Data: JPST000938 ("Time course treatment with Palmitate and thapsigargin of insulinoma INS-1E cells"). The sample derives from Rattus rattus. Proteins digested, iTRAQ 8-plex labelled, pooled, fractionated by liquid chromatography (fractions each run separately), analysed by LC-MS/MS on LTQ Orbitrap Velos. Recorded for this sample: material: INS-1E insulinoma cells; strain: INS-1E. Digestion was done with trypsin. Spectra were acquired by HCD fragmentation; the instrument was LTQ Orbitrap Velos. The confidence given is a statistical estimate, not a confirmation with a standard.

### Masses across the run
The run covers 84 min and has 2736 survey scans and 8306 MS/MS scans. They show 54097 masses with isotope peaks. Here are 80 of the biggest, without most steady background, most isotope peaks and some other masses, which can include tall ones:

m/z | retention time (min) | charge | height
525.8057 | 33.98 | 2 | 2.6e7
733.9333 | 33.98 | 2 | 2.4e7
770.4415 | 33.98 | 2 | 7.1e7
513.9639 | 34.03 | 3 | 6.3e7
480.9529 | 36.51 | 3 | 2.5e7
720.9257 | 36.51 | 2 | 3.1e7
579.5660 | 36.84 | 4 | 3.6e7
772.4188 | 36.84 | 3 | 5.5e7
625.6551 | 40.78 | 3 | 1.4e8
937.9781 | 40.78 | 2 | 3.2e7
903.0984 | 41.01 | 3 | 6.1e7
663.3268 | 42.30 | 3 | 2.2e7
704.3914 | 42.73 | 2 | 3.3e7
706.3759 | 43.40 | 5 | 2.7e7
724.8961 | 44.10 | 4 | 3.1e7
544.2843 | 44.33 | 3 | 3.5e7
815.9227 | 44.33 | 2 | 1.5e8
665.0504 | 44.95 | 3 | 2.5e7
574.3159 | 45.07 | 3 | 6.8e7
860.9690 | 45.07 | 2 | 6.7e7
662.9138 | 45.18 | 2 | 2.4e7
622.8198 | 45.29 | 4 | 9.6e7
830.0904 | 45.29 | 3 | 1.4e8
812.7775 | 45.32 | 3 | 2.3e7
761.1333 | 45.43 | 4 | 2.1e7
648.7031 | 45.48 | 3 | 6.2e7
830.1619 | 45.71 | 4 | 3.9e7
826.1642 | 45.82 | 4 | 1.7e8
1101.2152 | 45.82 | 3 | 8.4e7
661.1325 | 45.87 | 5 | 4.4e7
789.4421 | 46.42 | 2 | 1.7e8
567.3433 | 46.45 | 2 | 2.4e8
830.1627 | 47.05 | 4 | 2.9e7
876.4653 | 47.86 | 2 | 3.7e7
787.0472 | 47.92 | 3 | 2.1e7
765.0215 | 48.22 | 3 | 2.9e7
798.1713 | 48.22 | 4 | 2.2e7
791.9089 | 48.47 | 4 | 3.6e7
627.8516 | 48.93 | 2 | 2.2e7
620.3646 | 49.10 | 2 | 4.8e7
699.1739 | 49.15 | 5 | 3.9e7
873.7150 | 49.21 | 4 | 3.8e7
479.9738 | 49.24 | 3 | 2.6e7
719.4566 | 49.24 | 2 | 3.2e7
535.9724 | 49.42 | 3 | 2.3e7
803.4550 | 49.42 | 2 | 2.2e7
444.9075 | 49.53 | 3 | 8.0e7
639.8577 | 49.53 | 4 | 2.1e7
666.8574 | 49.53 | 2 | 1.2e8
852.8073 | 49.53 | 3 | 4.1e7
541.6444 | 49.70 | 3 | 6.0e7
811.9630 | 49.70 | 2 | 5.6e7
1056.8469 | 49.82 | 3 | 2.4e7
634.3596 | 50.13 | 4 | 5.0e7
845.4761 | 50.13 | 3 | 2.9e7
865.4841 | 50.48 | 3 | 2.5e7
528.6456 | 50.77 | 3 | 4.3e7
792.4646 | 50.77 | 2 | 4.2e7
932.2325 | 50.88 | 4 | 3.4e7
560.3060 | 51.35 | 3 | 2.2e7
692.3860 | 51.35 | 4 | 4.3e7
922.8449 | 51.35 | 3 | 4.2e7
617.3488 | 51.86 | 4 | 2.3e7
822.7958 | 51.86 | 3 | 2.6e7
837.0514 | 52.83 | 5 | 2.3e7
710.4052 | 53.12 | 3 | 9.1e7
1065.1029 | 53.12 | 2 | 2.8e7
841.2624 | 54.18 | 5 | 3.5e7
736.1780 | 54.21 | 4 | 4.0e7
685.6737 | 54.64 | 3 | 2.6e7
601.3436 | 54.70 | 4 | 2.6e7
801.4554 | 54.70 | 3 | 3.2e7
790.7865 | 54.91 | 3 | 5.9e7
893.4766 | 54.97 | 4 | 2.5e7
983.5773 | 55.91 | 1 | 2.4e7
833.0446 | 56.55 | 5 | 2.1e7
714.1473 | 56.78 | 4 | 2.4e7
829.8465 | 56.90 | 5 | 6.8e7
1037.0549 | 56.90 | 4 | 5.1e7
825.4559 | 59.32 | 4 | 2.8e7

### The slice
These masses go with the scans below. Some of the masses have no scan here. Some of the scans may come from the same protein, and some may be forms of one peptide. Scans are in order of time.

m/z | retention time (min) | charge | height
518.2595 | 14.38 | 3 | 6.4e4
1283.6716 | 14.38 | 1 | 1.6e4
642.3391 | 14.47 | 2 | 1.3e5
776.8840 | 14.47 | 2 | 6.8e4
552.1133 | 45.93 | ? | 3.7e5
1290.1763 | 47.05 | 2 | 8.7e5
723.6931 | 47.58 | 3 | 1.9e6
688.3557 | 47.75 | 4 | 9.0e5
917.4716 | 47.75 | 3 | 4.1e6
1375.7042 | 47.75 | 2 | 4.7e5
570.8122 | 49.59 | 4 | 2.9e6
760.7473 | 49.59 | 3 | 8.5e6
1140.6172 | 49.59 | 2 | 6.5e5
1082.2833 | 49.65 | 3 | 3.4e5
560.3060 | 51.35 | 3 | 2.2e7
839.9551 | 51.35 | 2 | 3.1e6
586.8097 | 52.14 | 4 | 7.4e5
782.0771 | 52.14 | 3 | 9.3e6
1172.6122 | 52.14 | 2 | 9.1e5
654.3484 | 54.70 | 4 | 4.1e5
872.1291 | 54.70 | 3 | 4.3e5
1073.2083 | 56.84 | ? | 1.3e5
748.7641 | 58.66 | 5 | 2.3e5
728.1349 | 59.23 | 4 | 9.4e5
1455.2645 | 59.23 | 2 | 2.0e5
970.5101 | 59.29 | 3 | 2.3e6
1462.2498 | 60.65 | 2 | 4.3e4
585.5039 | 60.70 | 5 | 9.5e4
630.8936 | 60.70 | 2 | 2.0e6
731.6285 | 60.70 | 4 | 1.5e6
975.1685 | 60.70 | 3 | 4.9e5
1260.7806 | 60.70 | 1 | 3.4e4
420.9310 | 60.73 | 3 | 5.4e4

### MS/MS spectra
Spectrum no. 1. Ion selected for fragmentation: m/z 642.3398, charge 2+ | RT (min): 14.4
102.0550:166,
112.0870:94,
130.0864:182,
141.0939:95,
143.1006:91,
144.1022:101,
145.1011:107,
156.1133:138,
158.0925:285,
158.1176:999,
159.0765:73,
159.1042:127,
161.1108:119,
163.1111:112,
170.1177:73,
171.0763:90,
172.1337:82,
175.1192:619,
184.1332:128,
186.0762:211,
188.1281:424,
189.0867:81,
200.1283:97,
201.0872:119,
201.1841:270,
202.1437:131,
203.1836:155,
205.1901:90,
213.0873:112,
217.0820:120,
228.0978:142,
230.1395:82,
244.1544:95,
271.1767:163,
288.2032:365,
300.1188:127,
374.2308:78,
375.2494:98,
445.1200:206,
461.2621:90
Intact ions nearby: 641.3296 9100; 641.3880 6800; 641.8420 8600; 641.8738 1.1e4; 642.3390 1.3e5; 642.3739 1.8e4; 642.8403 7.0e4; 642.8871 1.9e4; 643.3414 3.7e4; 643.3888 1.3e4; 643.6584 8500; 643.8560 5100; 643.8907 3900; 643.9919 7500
Peak labels: 175.1192 y1 | 288.2032 y2 | 158.0925 y1-NH3 | 102.0550 immonium E | 271.1767 y2-NH3 | 112.0870 immonium R-NH3 | 461.2621 b2-H2O
Peptide: [iTRAQ8plex]-SSAETSELR, probability 0.90

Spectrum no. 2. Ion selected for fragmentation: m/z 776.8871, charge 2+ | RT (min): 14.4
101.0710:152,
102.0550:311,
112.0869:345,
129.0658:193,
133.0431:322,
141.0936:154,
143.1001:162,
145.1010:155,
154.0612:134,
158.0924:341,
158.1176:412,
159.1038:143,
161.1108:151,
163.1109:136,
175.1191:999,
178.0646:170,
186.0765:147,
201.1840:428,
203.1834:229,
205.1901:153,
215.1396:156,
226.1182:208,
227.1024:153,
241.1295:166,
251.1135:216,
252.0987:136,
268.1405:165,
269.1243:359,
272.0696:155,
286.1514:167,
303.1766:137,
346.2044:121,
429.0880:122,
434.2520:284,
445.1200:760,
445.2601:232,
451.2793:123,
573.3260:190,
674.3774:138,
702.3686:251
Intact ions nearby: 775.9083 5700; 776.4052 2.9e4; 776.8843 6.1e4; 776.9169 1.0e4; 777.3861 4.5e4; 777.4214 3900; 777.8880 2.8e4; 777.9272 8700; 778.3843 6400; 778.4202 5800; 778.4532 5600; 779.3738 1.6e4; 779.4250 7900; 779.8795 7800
Peak labels: 175.1191 y1 | 112.0869 immonium R-NH3 | 158.0924 y1-NH3 | 133.0431 immonium C(cam) | 102.0550 immonium E | 434.2520 b1 | 702.3686 b3-NH3 | 573.3260 b2-NH3 | 286.1514 y2-NH3 | 101.0710 immonium Q | 303.1766 y2
Peptide: [iTRAQ8plex]-ERELEEC[Carbamidomethyl]QR, probability 0.90

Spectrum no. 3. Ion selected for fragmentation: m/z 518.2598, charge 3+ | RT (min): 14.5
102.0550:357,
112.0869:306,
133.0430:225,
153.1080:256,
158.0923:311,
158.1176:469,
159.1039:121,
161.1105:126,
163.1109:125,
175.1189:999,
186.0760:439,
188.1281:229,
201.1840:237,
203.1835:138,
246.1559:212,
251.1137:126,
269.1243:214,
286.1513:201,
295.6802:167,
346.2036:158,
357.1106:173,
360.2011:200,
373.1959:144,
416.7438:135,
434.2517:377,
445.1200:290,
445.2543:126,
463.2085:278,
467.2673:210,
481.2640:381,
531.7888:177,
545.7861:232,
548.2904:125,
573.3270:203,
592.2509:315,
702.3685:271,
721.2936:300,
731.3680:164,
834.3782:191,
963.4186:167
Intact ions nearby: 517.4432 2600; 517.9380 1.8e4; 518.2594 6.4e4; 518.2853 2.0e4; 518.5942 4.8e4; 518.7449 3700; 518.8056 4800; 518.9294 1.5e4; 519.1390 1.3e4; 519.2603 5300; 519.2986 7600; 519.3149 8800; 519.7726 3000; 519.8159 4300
Peak labels: 175.1189 y1 | 481.2640 b5++ | 434.2517 b1 | 102.0550 immonium E | 592.2509 y4 | 158.0923 y1-NH3 | 112.0869 immonium R-NH3 | 721.2936 y5 | 463.2085 y3 | 702.3685 b3-NH3 | 545.7861 b6++ | 133.0430 immonium C(cam) | 573.3270 b2-NH3 | 286.1513 y2-NH3 | 360.2011 b3++ | 834.3782 y6 | 295.6802 b2++ | 963.4186 y7 | 416.7438 b4++
Peptide: [iTRAQ8plex]-ERELEEC[Carbamidomethyl]QR, probability 0.99

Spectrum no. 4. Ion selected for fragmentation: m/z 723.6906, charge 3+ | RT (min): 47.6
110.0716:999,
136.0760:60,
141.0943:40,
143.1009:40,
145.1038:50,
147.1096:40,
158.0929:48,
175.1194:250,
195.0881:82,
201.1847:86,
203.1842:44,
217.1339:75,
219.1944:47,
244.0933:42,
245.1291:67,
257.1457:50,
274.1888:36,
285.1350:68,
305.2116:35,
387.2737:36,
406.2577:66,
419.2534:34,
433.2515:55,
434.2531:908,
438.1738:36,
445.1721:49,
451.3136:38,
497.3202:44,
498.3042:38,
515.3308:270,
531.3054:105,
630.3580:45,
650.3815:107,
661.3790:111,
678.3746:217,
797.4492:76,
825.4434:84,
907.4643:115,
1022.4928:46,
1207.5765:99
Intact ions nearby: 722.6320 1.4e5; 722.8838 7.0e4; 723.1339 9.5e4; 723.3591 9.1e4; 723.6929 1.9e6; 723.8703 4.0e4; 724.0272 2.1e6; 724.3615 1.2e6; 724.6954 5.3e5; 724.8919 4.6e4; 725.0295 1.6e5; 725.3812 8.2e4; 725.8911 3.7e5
Peak labels: 110.0716 immonium H | 434.2531 b1 | 515.3308 y4 | 175.1194 y1 | 678.3746 b3 | 907.4643 y7 | 650.3815 a3 | 531.3054 b2 | 1207.5765 y10 | 825.4434 b4 | 195.0881 internal HG | 797.4492 a4 | 217.1339 internal PF-CO | 285.1350 internal FH | 245.1291 internal PF | 406.2577 a1 | 136.0760 immonium Y | 158.0929 y1-NH3 | 1022.4928 y8 | 630.3580 y5 | 497.3202 y4-H2O | 244.0933 internal QD | 498.3042 y4-NH3 | 438.1738 internal HGQD | 274.1888 y2 | 387.2737 y3 | 305.2116 intact tag
Peptide: [iTRAQ8plex]-EPFFHGQDNYDQLVR, probability 0.99

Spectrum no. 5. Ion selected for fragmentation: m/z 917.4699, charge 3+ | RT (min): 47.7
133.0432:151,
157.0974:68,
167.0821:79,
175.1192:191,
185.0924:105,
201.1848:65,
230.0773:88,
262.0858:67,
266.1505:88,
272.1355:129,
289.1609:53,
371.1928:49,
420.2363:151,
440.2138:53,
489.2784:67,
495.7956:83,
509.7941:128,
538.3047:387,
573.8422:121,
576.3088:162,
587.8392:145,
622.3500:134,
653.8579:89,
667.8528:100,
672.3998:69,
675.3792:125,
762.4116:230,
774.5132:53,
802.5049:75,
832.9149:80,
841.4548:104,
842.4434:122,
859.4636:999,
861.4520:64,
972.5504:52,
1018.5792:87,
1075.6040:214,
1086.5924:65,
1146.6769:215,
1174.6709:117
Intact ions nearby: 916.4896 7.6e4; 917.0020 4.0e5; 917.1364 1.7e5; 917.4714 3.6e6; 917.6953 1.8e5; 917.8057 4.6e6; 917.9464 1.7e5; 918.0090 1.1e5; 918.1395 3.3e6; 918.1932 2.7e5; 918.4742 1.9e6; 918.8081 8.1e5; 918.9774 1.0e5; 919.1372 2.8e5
Peak labels: 859.4636 y8 | 538.3047 b7++ | 762.4116 y7 | 1146.6769 a8 | 1075.6040 b7 | 175.1192 y1 | 576.3088 y5 | 420.2363 b1 | 133.0432 immonium C(cam) | 587.8392 b8++ | 272.1355 y2-NH3 | 509.7941 b6++ | 675.3792 y6 | 842.4434 y8-NH3 | 1174.6709 b8 | 185.0924 internal PS | 841.4548 y8-H2O | 667.8528 b9++ | 230.0773 internal ND | 1018.5792 b6 | 832.9149 b12++ | 167.0821 internal PS-H2O | 802.5049 b4 | 672.3998 b3-NH3 | 157.0974 internal GV | 262.0858 internal C[Carbamidomethyl]T | 489.2784 y4 | 1086.5924 y10 | 289.1609 y2 | 440.2138 internal DNIP | 774.5132 a4 | 972.5504 y9 | 371.1928 internal PSVS
Peptide: [iTRAQ8plex]-DRLLSEGVC[Carbamidomethyl]TNDNIPSVSSINR, probability 0.99

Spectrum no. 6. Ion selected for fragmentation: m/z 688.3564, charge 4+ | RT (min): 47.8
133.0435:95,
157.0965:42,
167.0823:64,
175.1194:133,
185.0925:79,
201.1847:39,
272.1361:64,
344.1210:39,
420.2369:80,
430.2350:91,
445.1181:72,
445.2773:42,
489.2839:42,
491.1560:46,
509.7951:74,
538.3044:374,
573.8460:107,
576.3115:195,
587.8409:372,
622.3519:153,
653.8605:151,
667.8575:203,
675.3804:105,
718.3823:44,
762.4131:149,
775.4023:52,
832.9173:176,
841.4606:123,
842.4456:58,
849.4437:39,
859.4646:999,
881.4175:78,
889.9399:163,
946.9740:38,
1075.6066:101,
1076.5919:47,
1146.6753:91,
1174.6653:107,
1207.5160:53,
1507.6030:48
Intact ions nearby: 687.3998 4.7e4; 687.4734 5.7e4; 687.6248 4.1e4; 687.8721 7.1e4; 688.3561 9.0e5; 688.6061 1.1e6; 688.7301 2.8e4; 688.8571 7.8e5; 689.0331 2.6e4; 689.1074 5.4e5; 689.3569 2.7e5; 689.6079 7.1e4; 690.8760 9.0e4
The same neutral mass as scan 5, at another charge and at about the same time. The peaks in common include scan 5's b9++, b12++, y1, y4, y5, y6, y7 and y8.
Peak labels: 859.4646 y8 | 538.3044 b7++ | 587.8409 b8++ | 667.8575 b9++ | 576.3115 y5 | 832.9173 b12++ | 889.9399 b13++ | 762.4131 y7 | 175.1194 y1 | 841.4606 y8-H2O | 1174.6653 b8 | 675.3804 y6 | 1075.6066 b7 | 133.0435 immonium C(cam) | 430.2350 y8++ | 1146.6753 a8 | 420.2369 b1 | 185.0925 internal PS | 881.4175 b13-NH3++ | 509.7951 b6++ | 167.0823 internal PS-H2O | 272.1361 y2-NH3 | 842.4456 y8-NH3 | 775.4023 b11++ | 1076.5919 b7 iso1 | 491.1560 internal C[Carbamidomethyl]TND | 718.3823 b10++ | 157.0965 internal GV | 489.2839 y4 | 445.2773 b5++ | 344.1210 internal NDN
Peptide: [iTRAQ8plex]-DRLLSEGVC[Carbamidomethyl]TNDNIPSVSSINR, probability 0.99

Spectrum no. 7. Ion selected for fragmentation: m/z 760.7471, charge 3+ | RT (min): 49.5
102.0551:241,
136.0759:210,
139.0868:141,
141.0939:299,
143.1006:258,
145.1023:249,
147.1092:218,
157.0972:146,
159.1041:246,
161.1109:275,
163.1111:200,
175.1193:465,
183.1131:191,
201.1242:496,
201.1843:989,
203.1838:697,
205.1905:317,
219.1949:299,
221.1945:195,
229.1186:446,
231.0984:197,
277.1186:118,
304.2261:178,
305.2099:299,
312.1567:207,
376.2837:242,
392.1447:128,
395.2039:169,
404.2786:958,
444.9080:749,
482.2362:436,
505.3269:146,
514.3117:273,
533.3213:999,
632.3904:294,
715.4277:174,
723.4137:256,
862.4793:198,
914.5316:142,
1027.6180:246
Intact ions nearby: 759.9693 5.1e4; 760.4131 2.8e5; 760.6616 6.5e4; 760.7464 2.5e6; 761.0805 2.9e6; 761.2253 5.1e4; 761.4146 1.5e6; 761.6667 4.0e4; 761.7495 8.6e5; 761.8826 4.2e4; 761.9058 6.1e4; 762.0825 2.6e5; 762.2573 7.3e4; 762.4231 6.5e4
Peak labels: 533.3213 b2 | 404.2786 b1 | 175.1193 y1 | 482.2362 y4 | 305.2099 intact tag | 632.3904 b3 | 514.3117 y6++ | 1027.6180 y6 | 376.2837 a1 | 102.0551 immonium E | 136.0759 immonium Y | 862.4793 b5 | 715.4277 b4-H2O | 395.2039 y3 | 505.3269 a2 | 914.5316 y5 | 392.1447 internal FED
Peptide: [iTRAQ8plex]-VEVTEFEDIK[iTRAQ8plex]SGYR, probability 0.99

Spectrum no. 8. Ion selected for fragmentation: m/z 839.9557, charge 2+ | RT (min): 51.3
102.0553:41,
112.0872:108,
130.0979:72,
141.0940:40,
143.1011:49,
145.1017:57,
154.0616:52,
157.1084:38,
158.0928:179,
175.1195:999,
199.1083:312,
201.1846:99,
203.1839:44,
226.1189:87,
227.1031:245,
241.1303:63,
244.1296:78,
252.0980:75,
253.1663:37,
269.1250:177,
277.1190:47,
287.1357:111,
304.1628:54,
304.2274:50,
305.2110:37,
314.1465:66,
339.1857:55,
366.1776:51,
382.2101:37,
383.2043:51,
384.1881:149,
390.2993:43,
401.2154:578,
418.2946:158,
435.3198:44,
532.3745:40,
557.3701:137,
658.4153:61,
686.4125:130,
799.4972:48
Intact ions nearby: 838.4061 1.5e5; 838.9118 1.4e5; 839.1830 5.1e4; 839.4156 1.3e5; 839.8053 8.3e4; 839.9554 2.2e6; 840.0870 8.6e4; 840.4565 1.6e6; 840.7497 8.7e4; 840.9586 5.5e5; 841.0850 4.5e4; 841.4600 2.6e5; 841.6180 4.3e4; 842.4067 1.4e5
Peak labels: 175.1195 y1 | 401.2154 y3 | 199.1083 internal PE-CO | 227.1031 internal PE | 158.0928 y1-NH3 | 418.2946 b1 | 384.1881 y3-NH3 | 557.3701 b2-NH3 | 686.4125 b3-NH3 | 287.1357 y2-NH3 | 112.0872 immonium R-NH3 | 304.1628 y2 | 383.2043 y3-H2O | 799.4972 b4-NH3 | 277.1190 internal FE | 390.2993 a1 | 102.0553 immonium E | 157.1084 y1-H2O | 305.2110 intact tag
Peptide: [iTRAQ8plex]-LRELFEADPER, probability 0.90

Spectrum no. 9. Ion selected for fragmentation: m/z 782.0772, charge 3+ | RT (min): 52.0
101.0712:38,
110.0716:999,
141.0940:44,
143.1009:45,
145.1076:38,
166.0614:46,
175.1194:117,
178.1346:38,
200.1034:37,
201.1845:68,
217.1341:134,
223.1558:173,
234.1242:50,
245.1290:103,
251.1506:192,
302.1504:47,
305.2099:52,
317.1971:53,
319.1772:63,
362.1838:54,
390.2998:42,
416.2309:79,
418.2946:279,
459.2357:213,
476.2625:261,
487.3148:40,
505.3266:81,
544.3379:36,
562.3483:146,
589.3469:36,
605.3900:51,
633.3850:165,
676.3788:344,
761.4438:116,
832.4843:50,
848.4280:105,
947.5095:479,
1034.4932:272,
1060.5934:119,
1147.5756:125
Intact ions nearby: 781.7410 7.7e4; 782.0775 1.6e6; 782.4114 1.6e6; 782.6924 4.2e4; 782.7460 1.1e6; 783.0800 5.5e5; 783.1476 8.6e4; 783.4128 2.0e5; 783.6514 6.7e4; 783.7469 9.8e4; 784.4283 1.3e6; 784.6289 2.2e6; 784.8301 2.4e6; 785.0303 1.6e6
Peak labels: 110.0716 immonium H | 947.5095 b7 | 676.3788 y6 | 418.2946 b1 | 1034.4932 y10 | 476.2625 y4 | 459.2357 y4-NH3 | 251.1506 internal LH | 223.1558 internal LH-CO | 633.3850 b4 | 562.3483 b3 | 217.1341 internal PF-CO | 1147.5756 y11 | 1060.5934 b8 | 175.1194 y1 | 761.4438 b5 | 848.4280 y8 | 245.1290 internal PF | 505.3266 b2 | 362.1838 y3-NH3 | 305.2099 intact tag | 605.3900 a4 | 832.4843 b6 | 302.1504 internal PFG | 390.2998 a1 | 487.3148 b2-H2O | 101.0712 immonium Q | 200.1034 internal AQ | 544.3379 b3-H2O | 589.3469 y5
Peptide: [iTRAQ8plex]-LSGAQADLHIGEGDSIPFGR, probability 0.99

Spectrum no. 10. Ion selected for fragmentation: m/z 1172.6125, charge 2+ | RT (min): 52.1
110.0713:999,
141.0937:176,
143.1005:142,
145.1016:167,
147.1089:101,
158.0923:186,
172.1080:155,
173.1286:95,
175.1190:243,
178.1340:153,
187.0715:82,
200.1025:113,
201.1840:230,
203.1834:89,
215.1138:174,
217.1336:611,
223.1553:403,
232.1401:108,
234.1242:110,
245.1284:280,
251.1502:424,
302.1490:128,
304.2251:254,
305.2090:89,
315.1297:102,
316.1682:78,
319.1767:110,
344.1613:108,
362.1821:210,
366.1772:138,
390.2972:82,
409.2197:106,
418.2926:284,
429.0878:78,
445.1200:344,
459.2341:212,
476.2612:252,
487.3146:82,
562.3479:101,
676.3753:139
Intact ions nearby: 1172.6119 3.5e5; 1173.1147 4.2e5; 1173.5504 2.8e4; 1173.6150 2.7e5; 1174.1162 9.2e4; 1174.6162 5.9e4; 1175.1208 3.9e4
Same neutral mass as scan 9, in a different charge state and at about the same time. Shared peaks include scan 9's b1, b3, y1, y4 and y6.
Peak labels: 110.0713 immonium H | 418.2926 b1 | 476.2612 y4 | 175.1190 y1 | 459.2341 y4-NH3 | 362.1821 y3-NH3 | 158.0923 y1-NH3 | 215.1138 y2-NH3 | 676.3753 y6 | 366.1772 internal DLH | 302.1490 internal PFG | 232.1401 y2 | 344.1613 internal SGAQ | 315.1297 internal QAD | 562.3479 b3 | 305.2090 intact tag | 390.2972 a1 | 487.3146 b2-H2O
Peptide: [iTRAQ8plex]-LSGAQADLHIGEGDSIPFGR, probability 0.90

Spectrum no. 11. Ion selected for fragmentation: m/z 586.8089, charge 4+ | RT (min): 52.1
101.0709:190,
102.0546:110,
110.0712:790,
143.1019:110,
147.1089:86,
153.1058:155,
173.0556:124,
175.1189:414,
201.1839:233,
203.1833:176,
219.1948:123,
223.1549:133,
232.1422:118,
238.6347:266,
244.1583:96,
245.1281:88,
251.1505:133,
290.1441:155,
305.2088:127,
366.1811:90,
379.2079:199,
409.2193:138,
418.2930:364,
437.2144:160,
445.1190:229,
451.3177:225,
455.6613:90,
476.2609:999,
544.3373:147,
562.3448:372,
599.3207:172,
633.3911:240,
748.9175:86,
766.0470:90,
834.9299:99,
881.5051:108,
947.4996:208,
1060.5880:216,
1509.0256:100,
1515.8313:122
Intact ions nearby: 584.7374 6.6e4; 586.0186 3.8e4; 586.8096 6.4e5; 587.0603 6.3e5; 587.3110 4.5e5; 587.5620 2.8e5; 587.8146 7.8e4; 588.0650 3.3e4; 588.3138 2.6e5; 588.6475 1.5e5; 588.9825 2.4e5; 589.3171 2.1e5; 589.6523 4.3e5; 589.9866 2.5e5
Same neutral mass as scan 9, at another charge and at about the same time. Recurring here: scan 9's b1, b3, b4, b7, b8, y1 and y4.
Peak labels: 476.2609 y4 | 110.0712 immonium H | 175.1189 y1 | 562.3448 b3 | 418.2930 b1 | 238.6347 y4++ | 633.3911 b4 | 1060.5880 b8 | 947.4996 b7 | 379.2079 y3 | 101.0709 immonium Q | 599.3207 b9++ | 437.2144 internal ADLH | 544.3373 b3-H2O | 223.1549 internal LH-CO | 251.1505 internal LH | 305.2088 intact tag | 173.0556 internal GD | 232.1422 y2 | 102.0546 immonium E | 834.9299 b14++ | 366.1811 internal DLH | 245.1281 internal PF | 748.9175 b12++
Peptide: [iTRAQ8plex]-LSGAQADLHIGEGDSIPFGR, probability 0.99

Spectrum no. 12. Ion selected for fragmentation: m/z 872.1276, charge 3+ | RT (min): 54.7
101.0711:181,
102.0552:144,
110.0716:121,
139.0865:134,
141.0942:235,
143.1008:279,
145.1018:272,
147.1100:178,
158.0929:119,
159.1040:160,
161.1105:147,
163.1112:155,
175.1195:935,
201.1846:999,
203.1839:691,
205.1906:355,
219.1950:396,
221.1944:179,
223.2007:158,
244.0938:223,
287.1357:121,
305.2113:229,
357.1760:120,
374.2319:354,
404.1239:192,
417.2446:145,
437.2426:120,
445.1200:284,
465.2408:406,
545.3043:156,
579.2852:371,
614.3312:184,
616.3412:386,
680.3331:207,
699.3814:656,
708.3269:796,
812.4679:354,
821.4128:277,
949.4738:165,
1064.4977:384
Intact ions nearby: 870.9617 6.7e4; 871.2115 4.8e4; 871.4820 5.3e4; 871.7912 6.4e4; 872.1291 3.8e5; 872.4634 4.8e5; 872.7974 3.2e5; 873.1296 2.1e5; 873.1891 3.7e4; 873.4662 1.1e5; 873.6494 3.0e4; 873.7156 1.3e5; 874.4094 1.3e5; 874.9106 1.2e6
Peak labels: 175.1195 y1 | 708.3269 b3 | 699.3814 y6-CH4SO | 465.2408 b1 | 616.3412 y5 | 1064.4977 b6 | 579.2852 b2 | 812.4679 y7-CH4SO | 821.4128 b4 | 305.2113 intact tag | 680.3331 a3 | 101.0711 immonium Q | 949.4738 b5 | 545.3043 y4 | 417.2446 y3 | 102.0552 immonium E | 287.1357 y2-NH3 | 437.2426 a1 | 357.1760 internal NEL | 158.0929 y1-NH3
Peptide: [iTRAQ8plex]-C[Carbamidomethyl]NELQDIEK[iTRAQ8plex]IM[Oxidation]AQIER, probability 0.99

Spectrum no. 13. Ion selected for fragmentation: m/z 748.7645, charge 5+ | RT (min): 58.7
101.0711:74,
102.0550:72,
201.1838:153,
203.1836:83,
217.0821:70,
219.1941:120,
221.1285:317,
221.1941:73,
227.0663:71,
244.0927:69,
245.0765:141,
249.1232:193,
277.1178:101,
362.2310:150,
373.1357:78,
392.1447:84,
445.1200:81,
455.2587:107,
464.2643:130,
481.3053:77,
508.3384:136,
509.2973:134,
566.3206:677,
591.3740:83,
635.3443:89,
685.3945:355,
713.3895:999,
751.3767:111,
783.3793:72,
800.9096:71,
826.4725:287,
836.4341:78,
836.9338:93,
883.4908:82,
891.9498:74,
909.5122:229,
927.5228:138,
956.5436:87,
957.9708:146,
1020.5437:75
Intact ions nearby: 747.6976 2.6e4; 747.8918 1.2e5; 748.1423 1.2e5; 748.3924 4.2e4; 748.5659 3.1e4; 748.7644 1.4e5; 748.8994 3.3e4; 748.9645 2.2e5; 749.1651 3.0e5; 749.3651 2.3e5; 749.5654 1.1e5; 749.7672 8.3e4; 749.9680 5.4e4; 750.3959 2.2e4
Peak labels: 713.3895 b4 | 566.3206 b3 | 685.3945 a4 | 221.1285 internal TF-CO | 826.4725 b5 | 909.5122 b6-H2O | 249.1232 internal TF | 362.2310 b1 | 245.0765 internal ED | 927.5228 b6 | 508.3384 y2 | 509.2973 b2 | 751.3767 y10-CH4SO++ | 277.1178 internal FE | 956.5436 y6-CH4SO | 392.1447 internal FED | 591.3740 y3-CH4SO | 883.4908 y5 | 373.1357 internal DEQ | 481.3053 a2 | 1020.5437 y6 | 101.0711 immonium Q | 102.0550 immonium E | 783.3793 y10++ | 227.0663 internal ED-H2O | 217.0821 internal ED-CO | 244.0927 internal DQ
Peptide: [iTRAQ8plex]-GFGFITFEDEQSVDQAVNM[Oxidation]HFHDIM[Oxidation]GK[iTRAQ8plex], probability 0.90

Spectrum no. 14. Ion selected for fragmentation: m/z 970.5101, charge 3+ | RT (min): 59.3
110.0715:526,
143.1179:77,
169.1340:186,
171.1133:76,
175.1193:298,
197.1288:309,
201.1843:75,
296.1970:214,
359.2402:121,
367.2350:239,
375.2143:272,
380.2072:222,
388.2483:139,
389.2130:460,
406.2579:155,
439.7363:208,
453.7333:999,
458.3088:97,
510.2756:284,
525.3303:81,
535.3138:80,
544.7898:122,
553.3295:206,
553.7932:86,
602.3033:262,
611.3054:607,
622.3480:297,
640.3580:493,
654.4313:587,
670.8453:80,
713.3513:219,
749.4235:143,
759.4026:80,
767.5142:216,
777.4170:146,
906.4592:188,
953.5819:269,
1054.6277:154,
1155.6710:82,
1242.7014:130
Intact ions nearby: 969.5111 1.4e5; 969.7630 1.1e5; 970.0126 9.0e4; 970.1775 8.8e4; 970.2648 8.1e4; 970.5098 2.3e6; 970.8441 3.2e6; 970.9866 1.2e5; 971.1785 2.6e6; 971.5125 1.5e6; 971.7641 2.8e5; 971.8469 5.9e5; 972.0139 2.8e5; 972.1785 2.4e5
Peak labels: 453.7333 b5++ | 611.3054 b8++ | 654.4313 y6 | 110.0715 immonium H | 640.3580 b3 | 389.2130 b4++ | 197.1288 internal PV | 175.1193 y1 | 622.3480 b3-H2O | 510.2756 b6++ | 953.5819 y9 | 602.3033 b8-H2O++ | 367.2350 internal PVVA | 380.2072 b4-H2O++ | 713.3513 b10++ | 767.5142 y7 | 296.1970 internal PVV | 553.3295 b2 | 906.4592 b5 | 169.1340 internal PV-CO | 406.2579 b1 | 1054.6277 y10 | 777.4170 b4 | 749.4235 a4 | 1242.7014 y12 | 544.7898 b7-H2O++ | 359.2402 y3 | 458.3088 y4 | 553.7932 b7++ | 1155.6710 y11 | 525.3303 a2 | 535.3138 b2-H2O | 759.4026 b4-H2O | 143.1179 internal GL-CO | 171.1133 internal GL
Peptide: [iTRAQ8plex]-TFSHELSDFGLESTTGEIPVVAIR, probability 0.99

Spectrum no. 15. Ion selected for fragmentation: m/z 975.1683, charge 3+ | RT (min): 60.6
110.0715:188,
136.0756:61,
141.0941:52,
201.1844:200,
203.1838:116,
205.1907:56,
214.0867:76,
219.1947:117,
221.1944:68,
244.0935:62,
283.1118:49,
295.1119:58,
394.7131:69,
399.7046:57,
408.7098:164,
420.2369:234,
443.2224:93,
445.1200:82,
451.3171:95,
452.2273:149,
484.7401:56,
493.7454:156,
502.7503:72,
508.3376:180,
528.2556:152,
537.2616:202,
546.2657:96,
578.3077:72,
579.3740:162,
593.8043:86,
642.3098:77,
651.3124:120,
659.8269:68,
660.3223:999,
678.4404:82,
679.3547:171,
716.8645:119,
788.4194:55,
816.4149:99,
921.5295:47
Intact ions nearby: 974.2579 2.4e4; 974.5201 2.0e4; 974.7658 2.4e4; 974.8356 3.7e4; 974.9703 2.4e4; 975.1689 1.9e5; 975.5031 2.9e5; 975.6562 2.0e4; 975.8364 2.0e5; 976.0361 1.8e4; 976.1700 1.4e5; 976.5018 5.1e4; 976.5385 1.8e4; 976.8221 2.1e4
Peak labels: 660.3223 b10++ | 420.2369 b1 | 537.2616 b8-H2O++ | 110.0715 immonium H | 508.3376 y2 | 679.3547 b4 | 408.7098 b5++ | 579.3740 y3 | 493.7454 b7-H2O++ | 452.2273 b6++ | 651.3124 b10-H2O++ | 716.8645 b11++ | 816.4149 b5 | 546.2657 b8++ | 451.3171 y1 | 443.2224 b6-H2O++ | 593.8043 b9-H2O++ | 678.4404 y4 | 502.7503 b7++ | 578.3077 b3 | 244.0935 internal NE | 136.0756 immonium Y | 295.1119 internal FM[Oxidation] | 399.7046 b5-H2O++ | 788.4194 a5 | 921.5295 y6
Peptide: [iTRAQ8plex]-DGTTHSTSLDLFM[Oxidation]YLNEVAGK[iTRAQ8plex], probability 0.99

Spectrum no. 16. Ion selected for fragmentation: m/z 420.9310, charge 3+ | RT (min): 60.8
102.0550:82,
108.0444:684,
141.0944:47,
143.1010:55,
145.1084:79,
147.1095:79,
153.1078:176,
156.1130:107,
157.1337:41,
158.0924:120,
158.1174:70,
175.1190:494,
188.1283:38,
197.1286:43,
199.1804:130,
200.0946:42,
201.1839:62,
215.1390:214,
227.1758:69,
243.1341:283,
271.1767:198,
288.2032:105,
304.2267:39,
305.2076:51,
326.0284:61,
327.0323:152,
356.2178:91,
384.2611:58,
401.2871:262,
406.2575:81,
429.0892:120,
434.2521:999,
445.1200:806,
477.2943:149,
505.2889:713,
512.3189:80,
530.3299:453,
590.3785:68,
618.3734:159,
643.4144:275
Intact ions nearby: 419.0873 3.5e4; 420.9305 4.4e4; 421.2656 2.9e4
Peak labels: 434.2521 b1 | 505.2889 b2 | 175.1190 y1 | 530.3299 y4 | 243.1341 internal LE | 643.4144 y5 | 401.2871 y3 | 215.1390 y5+++ | 271.1767 y2-NH3 | 618.3734 b3 | 477.2943 a2 | 199.1804 internal LL-CO | 158.0924 y1-NH3 | 288.2032 y2 | 356.2178 internal LLE | 102.0550 immonium E | 406.2575 a1 | 512.3189 y4-H2O | 227.1758 internal LL | 590.3785 a3 | 384.2611 y3-NH3 | 305.2076 intact tag
Peptide: [iTRAQ8plex]-EALLELLR, probability 0.99

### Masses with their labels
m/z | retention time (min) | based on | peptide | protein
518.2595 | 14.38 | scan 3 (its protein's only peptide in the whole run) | [iTRAQ8plex]-ERELEEC[Carbamidomethyl]QR | Stub1 (rests on one peptide)
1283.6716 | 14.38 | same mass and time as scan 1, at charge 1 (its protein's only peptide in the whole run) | [iTRAQ8plex]-SSAETSELR | N4bp1 (rests on one peptide)
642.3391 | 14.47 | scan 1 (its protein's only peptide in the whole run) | [iTRAQ8plex]-SSAETSELR | N4bp1 (rests on one peptide)
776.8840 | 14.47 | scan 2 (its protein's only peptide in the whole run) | [iTRAQ8plex]-ERELEEC[Carbamidomethyl]QR | Stub1 (rests on one peptide)
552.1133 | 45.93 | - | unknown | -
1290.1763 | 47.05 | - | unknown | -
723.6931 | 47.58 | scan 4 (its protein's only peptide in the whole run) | [iTRAQ8plex]-EPFFHGQDNYDQLVR | Csnk2a2 (rests on one peptide)
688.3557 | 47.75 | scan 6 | [iTRAQ8plex]-DRLLSEGVC[Carbamidomethyl]TNDNIPSVSSINR | Pax6
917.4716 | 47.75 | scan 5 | [iTRAQ8plex]-DRLLSEGVC[Carbamidomethyl]TNDNIPSVSSINR | Pax6
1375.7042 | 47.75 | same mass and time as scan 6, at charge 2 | [iTRAQ8plex]-DRLLSEGVC[Carbamidomethyl]TNDNIPSVSSINR | Pax6
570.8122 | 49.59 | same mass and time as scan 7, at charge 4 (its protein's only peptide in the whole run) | [iTRAQ8plex]-VEVTEFEDIK[iTRAQ8plex]SGYR | Set (rests on one peptide)
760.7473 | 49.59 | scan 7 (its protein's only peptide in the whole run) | [iTRAQ8plex]-VEVTEFEDIK[iTRAQ8plex]SGYR | Set (rests on one peptide)
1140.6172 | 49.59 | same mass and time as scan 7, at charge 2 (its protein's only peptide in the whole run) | [iTRAQ8plex]-VEVTEFEDIK[iTRAQ8plex]SGYR | Set (rests on one peptide)
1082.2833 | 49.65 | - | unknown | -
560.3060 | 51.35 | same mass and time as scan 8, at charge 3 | [iTRAQ8plex]-LRELFEADPER | Gpi
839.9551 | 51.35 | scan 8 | [iTRAQ8plex]-LRELFEADPER | Gpi
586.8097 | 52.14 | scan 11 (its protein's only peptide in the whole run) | [iTRAQ8plex]-LSGAQADLHIGEGDSIPFGR | Ethe1 (rests on one peptide)
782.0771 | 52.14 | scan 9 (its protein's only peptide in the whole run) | [iTRAQ8plex]-LSGAQADLHIGEGDSIPFGR | Ethe1 (rests on one peptide)
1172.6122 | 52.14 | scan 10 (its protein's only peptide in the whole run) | [iTRAQ8plex]-LSGAQADLHIGEGDSIPFGR | Ethe1 (rests on one peptide)
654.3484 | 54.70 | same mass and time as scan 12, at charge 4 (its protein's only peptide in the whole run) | [iTRAQ8plex]-C[Carbamidomethyl]NELQDIEK[iTRAQ8plex]IM[Oxidation]AQIER | Smarca1 (rests on one peptide)
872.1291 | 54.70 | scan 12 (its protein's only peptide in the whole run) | [iTRAQ8plex]-C[Carbamidomethyl]NELQDIEK[iTRAQ8plex]IM[Oxidation]AQIER | Smarca1 (rests on one peptide)
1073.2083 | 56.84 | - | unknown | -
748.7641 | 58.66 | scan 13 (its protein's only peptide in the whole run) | [iTRAQ8plex]-GFGFITFEDEQSVDQAVNM[Oxidation]HFHDIM[Oxidation]GK[iTRAQ8plex] | Dazap1 (rests on one peptide)
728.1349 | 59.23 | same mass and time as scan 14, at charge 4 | [iTRAQ8plex]-TFSHELSDFGLESTTGEIPVVAIR | Pdia3
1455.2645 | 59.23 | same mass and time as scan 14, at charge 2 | [iTRAQ8plex]-TFSHELSDFGLESTTGEIPVVAIR | Pdia3
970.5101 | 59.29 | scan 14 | [iTRAQ8plex]-TFSHELSDFGLESTTGEIPVVAIR | Pdia3
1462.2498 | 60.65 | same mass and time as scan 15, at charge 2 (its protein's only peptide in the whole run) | [iTRAQ8plex]-DGTTHSTSLDLFM[Oxidation]YLNEVAGK[iTRAQ8plex] | Ass1 (rests on one peptide)
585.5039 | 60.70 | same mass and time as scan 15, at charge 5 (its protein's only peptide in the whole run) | [iTRAQ8plex]-DGTTHSTSLDLFM[Oxidation]YLNEVAGK[iTRAQ8plex] | Ass1 (rests on one peptide)
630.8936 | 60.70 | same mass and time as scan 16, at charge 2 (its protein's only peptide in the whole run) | [iTRAQ8plex]-EALLELLR | Bysl (rests on one peptide)
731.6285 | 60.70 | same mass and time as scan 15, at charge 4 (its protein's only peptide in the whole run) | [iTRAQ8plex]-DGTTHSTSLDLFM[Oxidation]YLNEVAGK[iTRAQ8plex] | Ass1 (rests on one peptide)
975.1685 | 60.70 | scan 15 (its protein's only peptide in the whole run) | [iTRAQ8plex]-DGTTHSTSLDLFM[Oxidation]YLNEVAGK[iTRAQ8plex] | Ass1 (rests on one peptide)
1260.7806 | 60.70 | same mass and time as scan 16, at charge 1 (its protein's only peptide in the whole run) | [iTRAQ8plex]-EALLELLR | Bysl (rests on one peptide)
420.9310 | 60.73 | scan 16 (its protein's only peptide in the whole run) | [iTRAQ8plex]-EALLELLR | Bysl (rests on one peptide)